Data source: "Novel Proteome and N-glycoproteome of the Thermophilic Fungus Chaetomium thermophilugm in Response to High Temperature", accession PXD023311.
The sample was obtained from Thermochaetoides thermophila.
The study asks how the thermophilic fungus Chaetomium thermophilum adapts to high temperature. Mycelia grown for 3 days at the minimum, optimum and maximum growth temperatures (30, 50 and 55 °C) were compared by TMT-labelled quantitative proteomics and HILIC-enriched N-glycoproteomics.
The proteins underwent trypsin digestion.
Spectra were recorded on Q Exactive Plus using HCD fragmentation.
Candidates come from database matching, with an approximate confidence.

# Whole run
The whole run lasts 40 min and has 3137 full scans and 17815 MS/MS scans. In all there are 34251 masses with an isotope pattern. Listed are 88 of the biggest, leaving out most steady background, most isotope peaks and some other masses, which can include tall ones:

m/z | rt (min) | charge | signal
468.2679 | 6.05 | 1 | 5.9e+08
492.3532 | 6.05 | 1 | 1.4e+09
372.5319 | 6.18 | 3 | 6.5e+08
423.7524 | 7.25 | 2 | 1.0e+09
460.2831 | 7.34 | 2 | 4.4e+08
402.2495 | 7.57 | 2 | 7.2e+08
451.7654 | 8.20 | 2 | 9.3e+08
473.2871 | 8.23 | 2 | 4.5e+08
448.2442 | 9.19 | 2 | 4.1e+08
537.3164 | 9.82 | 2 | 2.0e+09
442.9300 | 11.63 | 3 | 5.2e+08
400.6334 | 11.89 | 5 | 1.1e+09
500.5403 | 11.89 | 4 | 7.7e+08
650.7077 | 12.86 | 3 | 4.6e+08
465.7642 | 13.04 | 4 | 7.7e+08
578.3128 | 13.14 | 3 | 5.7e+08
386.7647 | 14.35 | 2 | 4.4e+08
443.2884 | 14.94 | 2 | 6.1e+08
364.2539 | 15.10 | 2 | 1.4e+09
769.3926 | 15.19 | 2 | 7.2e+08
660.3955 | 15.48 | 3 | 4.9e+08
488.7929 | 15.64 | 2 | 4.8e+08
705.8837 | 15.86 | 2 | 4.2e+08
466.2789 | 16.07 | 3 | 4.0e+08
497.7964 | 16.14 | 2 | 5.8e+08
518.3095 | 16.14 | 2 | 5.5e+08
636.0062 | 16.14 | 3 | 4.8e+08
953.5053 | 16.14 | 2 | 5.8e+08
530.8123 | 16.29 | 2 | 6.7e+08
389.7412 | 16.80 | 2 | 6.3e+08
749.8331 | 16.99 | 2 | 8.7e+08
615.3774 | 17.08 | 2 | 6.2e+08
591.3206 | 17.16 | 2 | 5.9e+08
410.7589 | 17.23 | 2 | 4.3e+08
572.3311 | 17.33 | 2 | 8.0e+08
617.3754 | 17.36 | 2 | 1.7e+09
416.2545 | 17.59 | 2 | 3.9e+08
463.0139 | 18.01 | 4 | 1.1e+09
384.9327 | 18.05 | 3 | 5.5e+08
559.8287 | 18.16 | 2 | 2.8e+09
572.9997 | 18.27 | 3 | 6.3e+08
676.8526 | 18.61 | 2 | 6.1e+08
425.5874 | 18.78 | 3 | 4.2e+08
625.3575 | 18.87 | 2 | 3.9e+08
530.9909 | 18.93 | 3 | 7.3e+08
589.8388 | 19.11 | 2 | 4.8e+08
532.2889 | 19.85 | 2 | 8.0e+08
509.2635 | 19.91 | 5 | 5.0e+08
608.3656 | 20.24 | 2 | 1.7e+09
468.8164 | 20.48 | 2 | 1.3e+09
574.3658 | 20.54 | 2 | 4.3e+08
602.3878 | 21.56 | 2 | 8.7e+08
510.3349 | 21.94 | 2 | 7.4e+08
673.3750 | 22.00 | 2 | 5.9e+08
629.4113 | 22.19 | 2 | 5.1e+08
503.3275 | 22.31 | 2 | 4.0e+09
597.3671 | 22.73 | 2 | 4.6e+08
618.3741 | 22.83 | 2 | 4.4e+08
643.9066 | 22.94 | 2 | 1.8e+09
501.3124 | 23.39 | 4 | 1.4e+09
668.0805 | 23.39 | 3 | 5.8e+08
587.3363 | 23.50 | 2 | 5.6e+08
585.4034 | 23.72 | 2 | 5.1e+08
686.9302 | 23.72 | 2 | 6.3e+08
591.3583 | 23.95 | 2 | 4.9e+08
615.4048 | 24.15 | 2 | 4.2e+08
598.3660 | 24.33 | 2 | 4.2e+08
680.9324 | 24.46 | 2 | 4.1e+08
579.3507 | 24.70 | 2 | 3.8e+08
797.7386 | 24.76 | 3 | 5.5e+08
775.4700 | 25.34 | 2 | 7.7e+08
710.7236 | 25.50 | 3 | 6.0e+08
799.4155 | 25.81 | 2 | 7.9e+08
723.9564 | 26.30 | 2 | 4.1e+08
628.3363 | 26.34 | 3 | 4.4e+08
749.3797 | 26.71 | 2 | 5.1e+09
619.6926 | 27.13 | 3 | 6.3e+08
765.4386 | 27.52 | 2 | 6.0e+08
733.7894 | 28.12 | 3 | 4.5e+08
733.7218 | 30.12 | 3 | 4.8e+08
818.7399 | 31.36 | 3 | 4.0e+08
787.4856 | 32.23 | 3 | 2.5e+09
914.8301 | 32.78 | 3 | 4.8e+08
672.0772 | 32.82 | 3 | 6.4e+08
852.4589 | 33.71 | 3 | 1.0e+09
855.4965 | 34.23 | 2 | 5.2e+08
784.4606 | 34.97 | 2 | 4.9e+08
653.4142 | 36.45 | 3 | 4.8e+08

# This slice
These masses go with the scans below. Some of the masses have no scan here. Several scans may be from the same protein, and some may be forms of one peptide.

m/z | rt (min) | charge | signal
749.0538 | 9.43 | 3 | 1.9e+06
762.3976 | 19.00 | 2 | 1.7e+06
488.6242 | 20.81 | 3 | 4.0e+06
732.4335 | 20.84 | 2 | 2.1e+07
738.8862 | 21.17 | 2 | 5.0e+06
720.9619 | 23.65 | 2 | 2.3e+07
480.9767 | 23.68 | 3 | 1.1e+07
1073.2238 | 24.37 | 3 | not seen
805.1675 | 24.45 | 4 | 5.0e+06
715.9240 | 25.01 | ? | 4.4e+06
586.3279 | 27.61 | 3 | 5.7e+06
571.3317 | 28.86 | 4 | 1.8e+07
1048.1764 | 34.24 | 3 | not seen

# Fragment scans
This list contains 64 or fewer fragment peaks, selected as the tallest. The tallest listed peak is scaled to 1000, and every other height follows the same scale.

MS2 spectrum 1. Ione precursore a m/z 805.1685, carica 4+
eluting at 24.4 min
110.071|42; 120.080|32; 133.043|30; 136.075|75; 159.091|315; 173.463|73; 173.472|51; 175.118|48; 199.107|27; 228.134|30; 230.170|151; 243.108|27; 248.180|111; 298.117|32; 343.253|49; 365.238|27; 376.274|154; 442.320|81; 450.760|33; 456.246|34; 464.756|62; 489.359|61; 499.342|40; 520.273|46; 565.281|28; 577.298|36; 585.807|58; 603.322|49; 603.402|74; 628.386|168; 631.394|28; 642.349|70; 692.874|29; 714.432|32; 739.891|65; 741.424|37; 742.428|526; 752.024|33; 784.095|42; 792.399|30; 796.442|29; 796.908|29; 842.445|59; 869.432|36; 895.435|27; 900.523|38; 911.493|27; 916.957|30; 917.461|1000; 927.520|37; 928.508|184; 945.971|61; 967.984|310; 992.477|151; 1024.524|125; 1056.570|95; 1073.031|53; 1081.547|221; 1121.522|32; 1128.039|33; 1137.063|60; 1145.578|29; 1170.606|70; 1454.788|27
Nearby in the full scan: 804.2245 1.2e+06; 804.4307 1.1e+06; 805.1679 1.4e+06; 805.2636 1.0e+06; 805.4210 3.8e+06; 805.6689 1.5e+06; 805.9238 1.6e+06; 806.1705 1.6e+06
Leading candidate: [TMT6plex]-LVGENWQNLTPEEK[TMT6plex]EPYETQAQR (confidence 0.99)
Source protein: HMG box domain-containing protein (CTHT_0053790, G0SBJ4, Chaetomium thermophilum)
Fragment assignments:
136.075 Imm-Y
159.091 Imm-W
175.118 y1
199.107 internal TP
228.134 internal NL
230.170 tag ion
243.108 internal QN
343.253 b1
442.320 b2
499.342 b3
603.322 y5
628.386 b4
714.432 a5
739.891 y10++
742.428 b5
842.445 internal PEEK[TMT6plex]E
917.461 y13++
928.508 b6
967.984 y14++
992.477 y8
1024.524 y15++
1056.570 b7
1073.031 y16-NH3++
1081.547 y16++
1121.522 y9
1137.063 y17-NH3++
1145.578 y17++
1170.606 b8

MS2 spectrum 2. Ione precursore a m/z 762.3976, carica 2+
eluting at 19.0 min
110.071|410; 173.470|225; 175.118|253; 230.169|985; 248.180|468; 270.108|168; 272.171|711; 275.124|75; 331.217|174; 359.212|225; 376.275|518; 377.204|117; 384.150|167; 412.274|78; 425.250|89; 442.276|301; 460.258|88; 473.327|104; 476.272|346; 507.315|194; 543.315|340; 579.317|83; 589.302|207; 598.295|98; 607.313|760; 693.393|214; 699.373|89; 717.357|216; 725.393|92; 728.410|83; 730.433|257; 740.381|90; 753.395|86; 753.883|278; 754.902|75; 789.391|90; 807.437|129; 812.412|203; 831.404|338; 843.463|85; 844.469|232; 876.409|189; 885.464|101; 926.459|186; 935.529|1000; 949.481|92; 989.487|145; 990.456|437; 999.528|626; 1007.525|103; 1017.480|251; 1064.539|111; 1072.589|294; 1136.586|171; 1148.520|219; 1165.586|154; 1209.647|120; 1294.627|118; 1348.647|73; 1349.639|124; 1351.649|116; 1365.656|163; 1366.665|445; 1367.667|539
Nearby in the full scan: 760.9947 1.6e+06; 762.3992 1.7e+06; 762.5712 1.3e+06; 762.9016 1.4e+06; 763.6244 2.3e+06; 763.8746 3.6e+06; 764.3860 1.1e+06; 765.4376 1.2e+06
Leading candidate: [TMT6plex]-ETEQNWMK[TMT6plex] (confidence 0.99)
Source protein: TOG domain-containing protein (CTHT_0033610, G0S5U1, Chaetomium thermophilum)
Fragment assignments:
230.169 tag ion
331.217 a1
359.212 b1
376.275 y1
460.258 b2
507.315 y2
589.302 b3
693.393 y3
717.357 b4
753.395 parent-H2O++
753.883 parent-NH3++
807.437 y4
831.404 b5
989.487 a6
1017.480 b6
1064.539 y6
1148.520 b7
1165.586 y7

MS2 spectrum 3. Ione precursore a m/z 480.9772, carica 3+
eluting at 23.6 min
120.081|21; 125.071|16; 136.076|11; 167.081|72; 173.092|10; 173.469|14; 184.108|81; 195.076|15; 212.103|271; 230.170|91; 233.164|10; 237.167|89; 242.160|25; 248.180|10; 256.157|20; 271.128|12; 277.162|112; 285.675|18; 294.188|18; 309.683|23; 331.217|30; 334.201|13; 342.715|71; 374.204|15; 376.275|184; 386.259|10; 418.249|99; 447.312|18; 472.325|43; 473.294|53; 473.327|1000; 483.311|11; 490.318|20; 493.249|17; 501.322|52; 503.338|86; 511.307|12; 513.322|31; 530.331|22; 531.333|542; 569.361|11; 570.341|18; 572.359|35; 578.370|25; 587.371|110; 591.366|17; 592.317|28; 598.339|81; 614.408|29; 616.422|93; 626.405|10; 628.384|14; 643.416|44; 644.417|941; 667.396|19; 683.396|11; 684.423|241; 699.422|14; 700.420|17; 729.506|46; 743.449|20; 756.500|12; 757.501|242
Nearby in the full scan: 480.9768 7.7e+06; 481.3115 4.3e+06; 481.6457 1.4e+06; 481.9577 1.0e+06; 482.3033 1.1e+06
Leading candidate: [TMT6plex]-TSLLIPNPK[TMT6plex] (confidence 0.99)
Source protein: Very-long-chain 3-oxoacyl-CoA reductase (CTHT_0036260, G0S7B5, Chaetomium thermophilum)
Fragment assignments:
184.108 internal PN-CO
212.103 internal PN
230.170 tag ion
237.167 y2++
285.675 y3-NH3++
294.188 y3++
331.217 b1
334.201 y4-NH3++
342.715 y4++
376.275 y1
418.249 b2
473.327 y2
503.338 a3
513.322 b3-H2O
531.333 b3
569.361 y3-H2O
570.341 y3-NH3
587.371 y3
616.422 a4
626.405 b4-H2O
644.417 b4
667.396 y4-NH3
684.423 y4
729.506 a5
757.501 b5

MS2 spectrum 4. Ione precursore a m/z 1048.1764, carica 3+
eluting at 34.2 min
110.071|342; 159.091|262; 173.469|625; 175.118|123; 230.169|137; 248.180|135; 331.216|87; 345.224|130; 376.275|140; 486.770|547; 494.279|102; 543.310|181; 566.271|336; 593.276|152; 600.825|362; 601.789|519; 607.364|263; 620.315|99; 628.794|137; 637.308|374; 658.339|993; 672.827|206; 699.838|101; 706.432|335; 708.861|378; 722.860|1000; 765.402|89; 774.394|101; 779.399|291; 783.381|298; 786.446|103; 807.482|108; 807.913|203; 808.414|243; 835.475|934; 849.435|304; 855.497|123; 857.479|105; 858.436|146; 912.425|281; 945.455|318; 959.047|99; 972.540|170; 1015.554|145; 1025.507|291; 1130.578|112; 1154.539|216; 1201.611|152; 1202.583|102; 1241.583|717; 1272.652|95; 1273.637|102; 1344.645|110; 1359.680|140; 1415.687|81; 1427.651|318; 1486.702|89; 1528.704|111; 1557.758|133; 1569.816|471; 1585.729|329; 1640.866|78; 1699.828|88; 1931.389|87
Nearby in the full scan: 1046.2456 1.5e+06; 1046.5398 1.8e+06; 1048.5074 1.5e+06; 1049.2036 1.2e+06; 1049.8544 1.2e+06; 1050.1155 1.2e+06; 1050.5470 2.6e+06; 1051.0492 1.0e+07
Leading candidate: [TMT6plex]-TYIVEHLDDELGTWSELEYTC[Carbamidomethyl]IAR (confidence 0.99)
Source protein: DUF431 domain-containing protein (CTHT_0063250, G0SEC4, Chaetomium thermophilum)
Fragment assignments:
110.071 Imm-H
159.091 Imm-W
175.118 y1
230.169 tag ion
331.216 b1
486.770 b6++
494.279 b2
543.310 b7++
600.825 b8++
607.364 b3
620.315 y5
658.339 b9++
706.432 b4
722.860 b10++
779.399 b11++
783.381 y6
807.482 a5
807.913 b12++
808.414 b12++ isotope
835.475 b5
849.435 b13-H2O++
858.436 b13++
912.425 y7
972.540 b6
1025.507 y8
1154.539 y9
1241.583 y10
1427.651 y11
1528.704 y12
1585.729 y13

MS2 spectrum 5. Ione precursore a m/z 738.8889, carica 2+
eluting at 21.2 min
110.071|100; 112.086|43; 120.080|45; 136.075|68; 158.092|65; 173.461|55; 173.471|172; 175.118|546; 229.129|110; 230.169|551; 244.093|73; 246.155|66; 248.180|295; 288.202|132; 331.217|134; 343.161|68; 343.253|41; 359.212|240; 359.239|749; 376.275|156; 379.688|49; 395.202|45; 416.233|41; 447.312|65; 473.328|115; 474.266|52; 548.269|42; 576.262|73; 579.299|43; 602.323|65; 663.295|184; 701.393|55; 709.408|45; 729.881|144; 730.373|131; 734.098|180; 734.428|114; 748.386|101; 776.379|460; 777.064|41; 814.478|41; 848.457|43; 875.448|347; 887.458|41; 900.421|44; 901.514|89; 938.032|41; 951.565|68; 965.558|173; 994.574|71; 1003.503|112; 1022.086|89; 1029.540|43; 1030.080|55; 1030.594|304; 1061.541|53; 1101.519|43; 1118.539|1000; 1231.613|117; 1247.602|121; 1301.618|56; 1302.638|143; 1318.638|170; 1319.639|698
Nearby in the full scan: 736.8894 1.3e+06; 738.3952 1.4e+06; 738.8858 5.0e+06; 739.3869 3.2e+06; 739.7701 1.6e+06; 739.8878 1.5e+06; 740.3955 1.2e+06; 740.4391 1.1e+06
Leading candidate: [TMT6plex]-EGC[Carbamidomethyl]SLVQDIAR (confidence 0.99)
Source protein: TOG domain-containing protein (CTHT_0033610, G0S5U1, Chaetomium thermophilum)
Fragment assignments:
112.086 Imm-R-NH3
158.092 y1-NH3
175.118 y1
229.129 y2-NH3
230.169 tag ion
244.093 internal QD
246.155 y2
331.217 a1
343.161 internal VQD
359.212 b1
359.239 y3
416.233 b2
474.266 y4
548.269 a3
576.262 b3
602.323 y5
663.295 b4
701.393 y6
729.881 parent-H2O++
730.373 parent-NH3++
748.386 a5
776.379 b5
814.478 y7
875.448 b6
901.514 y8
1003.503 b7
1061.541 y9
1118.539 b8
1231.613 b9

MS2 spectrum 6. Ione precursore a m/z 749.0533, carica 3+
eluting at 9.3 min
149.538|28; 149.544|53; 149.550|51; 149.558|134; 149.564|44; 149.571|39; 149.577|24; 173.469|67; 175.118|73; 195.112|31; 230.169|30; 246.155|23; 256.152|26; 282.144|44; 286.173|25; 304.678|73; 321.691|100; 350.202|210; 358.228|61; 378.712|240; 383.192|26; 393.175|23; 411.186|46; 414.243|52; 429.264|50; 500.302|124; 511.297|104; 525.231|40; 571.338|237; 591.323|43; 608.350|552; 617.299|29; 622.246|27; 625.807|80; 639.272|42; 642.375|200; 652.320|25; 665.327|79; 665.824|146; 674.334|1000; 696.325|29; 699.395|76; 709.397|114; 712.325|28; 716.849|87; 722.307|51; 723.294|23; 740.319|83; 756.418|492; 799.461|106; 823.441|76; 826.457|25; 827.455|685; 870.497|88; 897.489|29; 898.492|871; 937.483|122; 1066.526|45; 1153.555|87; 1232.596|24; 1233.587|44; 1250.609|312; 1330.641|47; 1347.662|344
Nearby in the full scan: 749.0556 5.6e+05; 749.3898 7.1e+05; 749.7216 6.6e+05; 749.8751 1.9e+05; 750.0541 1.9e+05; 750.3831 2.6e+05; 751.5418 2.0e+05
Leading candidate: unidentified

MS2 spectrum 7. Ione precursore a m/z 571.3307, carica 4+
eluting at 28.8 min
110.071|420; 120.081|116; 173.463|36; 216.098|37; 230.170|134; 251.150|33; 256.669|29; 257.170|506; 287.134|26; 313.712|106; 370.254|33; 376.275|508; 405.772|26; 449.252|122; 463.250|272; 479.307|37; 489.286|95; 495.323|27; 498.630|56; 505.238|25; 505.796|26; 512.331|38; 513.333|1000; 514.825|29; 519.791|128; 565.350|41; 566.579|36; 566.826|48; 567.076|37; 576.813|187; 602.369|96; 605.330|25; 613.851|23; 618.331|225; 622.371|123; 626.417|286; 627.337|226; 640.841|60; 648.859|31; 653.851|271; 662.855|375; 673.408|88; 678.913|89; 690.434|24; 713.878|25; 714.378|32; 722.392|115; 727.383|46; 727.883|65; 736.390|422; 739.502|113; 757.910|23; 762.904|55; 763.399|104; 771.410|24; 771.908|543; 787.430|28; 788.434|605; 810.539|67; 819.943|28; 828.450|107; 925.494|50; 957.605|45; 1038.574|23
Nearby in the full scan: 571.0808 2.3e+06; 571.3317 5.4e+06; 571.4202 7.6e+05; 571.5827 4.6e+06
Leading candidate: [TMT6plex]-ATSIADHLNTAFALIHK[TMT6plex] picked at isotope +1 (confidence 0.99)
Source protein: ribose-phosphate diphosphokinase (CTHT_0035470, G0S6S9, Chaetomium thermophilum)
Fragment assignments:
110.071 Imm-H
120.081 Imm-F
216.098 internal NT
230.170 tag ion
251.150 internal HL
257.170 y2++
287.134 internal NTA
313.712 y3++
370.254 y4++
376.275 y1
405.772 y5++
463.250 b7++
479.307 y6++
489.286 b3
495.323 y2-H2O
498.630 y11+++
513.333 y2
514.825 y7++
519.791 b8++
565.350 y8++
566.579 parent-H2O++++
566.826 parent-NH3++++
567.076 parent-NH3++++ isotope
576.813 b9++
602.369 b4
618.331 b10-H2O++
622.371 y9++
626.417 y3
627.337 b10++
653.851 b11-H2O++
662.855 b11++
673.408 b5
678.913 y10++
727.383 b12-H2O++
727.883 b12-NH3++
736.390 b12++
739.502 y4
762.904 b13-H2O++
763.399 b13-NH3++
771.908 b13++
788.434 b6
810.539 y5
819.943 b14-NH3++
828.450 b14++
925.494 b7
957.605 y6
1038.574 b8

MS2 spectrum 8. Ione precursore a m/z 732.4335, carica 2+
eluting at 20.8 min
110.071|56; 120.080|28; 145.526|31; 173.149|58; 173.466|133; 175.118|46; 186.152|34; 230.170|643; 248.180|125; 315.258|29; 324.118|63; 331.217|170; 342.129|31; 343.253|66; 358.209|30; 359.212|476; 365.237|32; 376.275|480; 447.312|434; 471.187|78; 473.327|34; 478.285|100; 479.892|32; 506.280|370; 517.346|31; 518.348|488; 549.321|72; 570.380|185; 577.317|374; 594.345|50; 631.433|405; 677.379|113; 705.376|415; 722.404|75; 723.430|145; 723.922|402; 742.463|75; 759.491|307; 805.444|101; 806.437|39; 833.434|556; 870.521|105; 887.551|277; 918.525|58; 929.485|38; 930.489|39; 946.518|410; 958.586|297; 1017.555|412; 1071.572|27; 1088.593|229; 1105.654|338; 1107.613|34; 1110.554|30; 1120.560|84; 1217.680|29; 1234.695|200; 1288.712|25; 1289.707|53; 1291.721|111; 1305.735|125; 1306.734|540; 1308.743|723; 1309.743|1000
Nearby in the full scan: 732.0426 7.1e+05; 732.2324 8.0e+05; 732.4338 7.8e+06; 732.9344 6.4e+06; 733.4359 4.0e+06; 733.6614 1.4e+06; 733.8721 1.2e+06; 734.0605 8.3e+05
Leading candidate: [TMT6plex]-EFAQQLAAK[TMT6plex] (confidence 0.99)
Source protein: Very-long-chain 3-oxoacyl-CoA reductase (CTHT_0036260, G0S7B5, Chaetomium thermophilum)
Fragment assignments:
120.080 Imm-F
230.170 tag ion
331.217 a1
359.212 b1
376.275 y1
447.312 y2
478.285 a2
506.280 b2
518.348 y3
549.321 a3
577.317 b3
631.433 y4
677.379 a4
705.376 b4
723.430 parent-H2O++
723.922 parent-NH3++
742.463 y5-NH3
759.491 y5
805.444 a5
833.434 b5
870.521 y6-NH3
887.551 y6
918.525 a6
929.485 b6-NH3
930.489 b6-NH3 isotope
946.518 b6
958.586 y7
1017.555 b7
1071.572 b8-NH3
1088.593 b8
1105.654 y8

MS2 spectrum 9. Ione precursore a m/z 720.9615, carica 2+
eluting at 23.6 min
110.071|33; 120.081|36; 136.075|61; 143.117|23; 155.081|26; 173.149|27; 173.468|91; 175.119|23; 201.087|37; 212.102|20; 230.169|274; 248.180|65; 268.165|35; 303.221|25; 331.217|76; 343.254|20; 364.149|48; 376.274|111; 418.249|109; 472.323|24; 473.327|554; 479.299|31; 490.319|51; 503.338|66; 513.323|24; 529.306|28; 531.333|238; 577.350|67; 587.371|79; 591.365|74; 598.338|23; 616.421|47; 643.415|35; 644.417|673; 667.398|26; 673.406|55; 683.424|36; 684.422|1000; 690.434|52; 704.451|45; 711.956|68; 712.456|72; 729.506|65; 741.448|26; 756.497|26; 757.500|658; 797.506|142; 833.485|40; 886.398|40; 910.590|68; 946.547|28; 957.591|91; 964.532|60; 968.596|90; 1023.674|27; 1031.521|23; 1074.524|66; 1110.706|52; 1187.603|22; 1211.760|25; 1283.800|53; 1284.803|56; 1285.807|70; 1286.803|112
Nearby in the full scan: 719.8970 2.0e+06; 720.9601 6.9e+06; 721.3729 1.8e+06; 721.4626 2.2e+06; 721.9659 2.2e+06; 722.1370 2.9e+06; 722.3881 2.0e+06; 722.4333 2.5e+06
The same neutral mass as scan 3, in a different charge state and at about the same time. Recurring here: scan 3's b2, b3, b4, b5, y1, y2, y3 and y4.
Leading candidate: [TMT6plex]-TSLLIPNPK[TMT6plex] (confidence 0.99)
Source protein: Very-long-chain 3-oxoacyl-CoA reductase (CTHT_0036260, G0S7B5, Chaetomium thermophilum)
Fragment assignments:
212.102 internal PN
230.169 tag ion
303.221 a1
331.217 b1
376.274 y1
418.249 b2
473.327 y2
503.338 a3
513.323 b3-H2O
531.333 b3
587.371 y3
616.421 a4
644.417 b4
667.398 y4-NH3
684.422 y4
711.956 parent-H2O++
712.456 parent-H2O++ isotope
729.506 a5
757.500 b5
797.506 y5
910.590 y6
968.596 b7
1023.674 y7
1110.706 y8

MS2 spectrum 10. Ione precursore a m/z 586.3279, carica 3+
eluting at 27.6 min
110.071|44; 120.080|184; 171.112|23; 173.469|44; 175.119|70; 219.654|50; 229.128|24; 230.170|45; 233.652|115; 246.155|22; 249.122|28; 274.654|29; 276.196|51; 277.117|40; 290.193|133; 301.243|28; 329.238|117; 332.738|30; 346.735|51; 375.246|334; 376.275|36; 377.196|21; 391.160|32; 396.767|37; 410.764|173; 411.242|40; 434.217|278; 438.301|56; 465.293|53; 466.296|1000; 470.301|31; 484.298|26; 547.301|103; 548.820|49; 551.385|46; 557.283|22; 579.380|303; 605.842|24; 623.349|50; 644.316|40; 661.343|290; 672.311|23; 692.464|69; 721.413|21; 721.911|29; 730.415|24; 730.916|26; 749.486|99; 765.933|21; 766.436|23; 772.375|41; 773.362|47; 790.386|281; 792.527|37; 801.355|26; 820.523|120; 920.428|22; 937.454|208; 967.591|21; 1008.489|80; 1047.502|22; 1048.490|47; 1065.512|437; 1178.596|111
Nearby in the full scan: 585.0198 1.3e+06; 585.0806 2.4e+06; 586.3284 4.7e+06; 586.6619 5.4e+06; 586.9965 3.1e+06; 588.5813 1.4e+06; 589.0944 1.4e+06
Leading candidate: [TMT6plex]-VHILGAFENIGMAR (confidence 0.99)
Source protein: Pre-rRNA-processing protein PNO1 (PNO1, G0S3T2, Chaetomium thermophilum)
Fragment assignments:
110.071 Imm-H
120.080 Imm-F
171.112 internal LG
175.119 y1
229.128 y2-NH3
230.170 tag ion
233.652 b2++
246.155 y2
249.122 internal FE-CO
277.117 internal FE
290.193 b3++
301.243 a1
329.238 b1
346.735 b4++
375.246 b5++
377.196 y3
391.160 internal FEN
410.764 b6++
434.217 y4
438.301 a2
466.296 b2
484.298 b7++
547.301 y5
548.820 b8++
551.385 a3
579.380 b3
605.842 b9++
644.316 y6-NH3
661.343 y6
692.464 b4
749.486 b5
772.375 y7-H2O
773.362 y7-NH3
790.386 y7
792.527 a6
820.523 b6
920.428 y8-NH3
937.454 y8
967.591 b7
1008.489 y9
1047.502 y10-H2O
1048.490 y10-NH3
1065.512 y10
1178.596 y11

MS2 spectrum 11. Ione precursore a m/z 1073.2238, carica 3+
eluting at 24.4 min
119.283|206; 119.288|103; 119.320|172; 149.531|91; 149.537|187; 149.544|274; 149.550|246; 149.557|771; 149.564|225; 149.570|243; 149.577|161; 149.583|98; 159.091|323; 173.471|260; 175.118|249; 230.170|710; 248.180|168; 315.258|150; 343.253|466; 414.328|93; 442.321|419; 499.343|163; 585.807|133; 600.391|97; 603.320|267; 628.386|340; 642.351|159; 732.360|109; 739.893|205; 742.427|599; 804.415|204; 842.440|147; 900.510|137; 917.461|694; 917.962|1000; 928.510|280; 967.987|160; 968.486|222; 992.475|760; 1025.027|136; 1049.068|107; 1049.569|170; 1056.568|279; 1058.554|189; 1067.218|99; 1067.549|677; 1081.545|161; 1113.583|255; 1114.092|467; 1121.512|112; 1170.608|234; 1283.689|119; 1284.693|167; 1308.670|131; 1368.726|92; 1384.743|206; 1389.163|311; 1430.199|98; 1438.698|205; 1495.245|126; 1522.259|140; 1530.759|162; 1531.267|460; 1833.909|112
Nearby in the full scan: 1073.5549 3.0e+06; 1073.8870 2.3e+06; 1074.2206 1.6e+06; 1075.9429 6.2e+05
The same neutral mass as scan 1, in a different charge state and at about the same time. Shared peaks include scan 1's y1, y5, y8, y9, y10++, y13++, y14++ and y16++.
Leading candidate: [TMT6plex]-LVGENWQNLTPEEK[TMT6plex]EPYETQAQR (confidence 0.99)
Source protein: HMG box domain-containing protein (CTHT_0053790, G0SBJ4, Chaetomium thermophilum)
Fragment assignments:
159.091 Imm-W
175.118 y1
230.170 tag ion
315.258 a1
343.253 b1
414.328 a2
442.321 b2
499.343 b3
600.391 a4
603.320 y5
628.386 b4
732.360 y6
739.893 y10++
742.427 b5
804.415 y11++
842.440 internal PEEK[TMT6plex]E
900.510 a6
917.461 y13++
917.962 y13++ isotope
928.510 b6
967.987 y14++
968.486 y14++ isotope
992.475 y8
1049.068 b14++
1049.569 b14++ isotope
1056.568 b7
1067.218 parent-H2O+++
1067.549 parent-NH3+++
1081.545 y16++
1113.583 b15++
1114.092 b15++ isotope
1121.512 y9
1170.608 b8
1283.689 b9
1284.693 b9 isotope
1384.743 b10
1522.259 b22++
1833.909 y13

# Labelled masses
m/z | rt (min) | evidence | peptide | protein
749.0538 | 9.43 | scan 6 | unknown | -
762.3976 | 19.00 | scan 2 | [TMT6plex]-ETEQNWMK[TMT6plex] | TOG domain-containing protein (G0S5U1)
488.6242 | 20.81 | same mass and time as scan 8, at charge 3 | [TMT6plex]-EFAQQLAAK[TMT6plex] | Very-long-chain 3-oxoacyl-CoA reductase (G0S7B5)
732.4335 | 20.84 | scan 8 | [TMT6plex]-EFAQQLAAK[TMT6plex] | Very-long-chain 3-oxoacyl-CoA reductase (G0S7B5)
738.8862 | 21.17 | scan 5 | [TMT6plex]-EGC[Carbamidomethyl]SLVQDIAR | TOG domain-containing protein (G0S5U1)
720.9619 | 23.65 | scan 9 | [TMT6plex]-TSLLIPNPK[TMT6plex] | Very-long-chain 3-oxoacyl-CoA reductase (G0S7B5)
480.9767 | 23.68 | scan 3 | [TMT6plex]-TSLLIPNPK[TMT6plex] | Very-long-chain 3-oxoacyl-CoA reductase (G0S7B5)
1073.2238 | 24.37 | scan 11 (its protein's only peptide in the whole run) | [TMT6plex]-LVGENWQNLTPEEK[TMT6plex]EPYETQAQR | HMG box domain-containing protein (G0SBJ4) (rests on one peptide)
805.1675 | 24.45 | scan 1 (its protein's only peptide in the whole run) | [TMT6plex]-LVGENWQNLTPEEK[TMT6plex]EPYETQAQR | HMG box domain-containing protein (G0SBJ4) (rests on one peptide)
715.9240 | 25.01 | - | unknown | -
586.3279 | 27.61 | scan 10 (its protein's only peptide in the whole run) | [TMT6plex]-VHILGAFENIGMAR | PNO1 (rests on one peptide)
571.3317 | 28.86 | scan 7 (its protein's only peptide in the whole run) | [TMT6plex]-ATSIADHLNTAFALIHK[TMT6plex] picked at isotope +1 | ribose-phosphate diphosphokinase (G0S6S9) (rests on one peptide)
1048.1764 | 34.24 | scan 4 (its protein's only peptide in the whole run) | [TMT6plex]-TYIVEHLDDELGTWSELEYTC[Carbamidomethyl]IAR | DUF431 domain-containing protein (G0SEC4) (rests on one peptide)

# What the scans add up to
- Scans 2 and 5: 2 peptides of TOG domain-containing protein (CTHT_0033610, G0S5U1, Chaetomium thermophilum). These scans cover residues 297-304 and 353-363 of its 976 residues.
- Scans 3, 8 and 9: 2 peptides of Very-long-chain 3-oxoacyl-CoA reductase (CTHT_0036260, G0S7B5, Chaetomium thermophilum). These scans cover residues 78-86 and 259-267 of its 340 residues.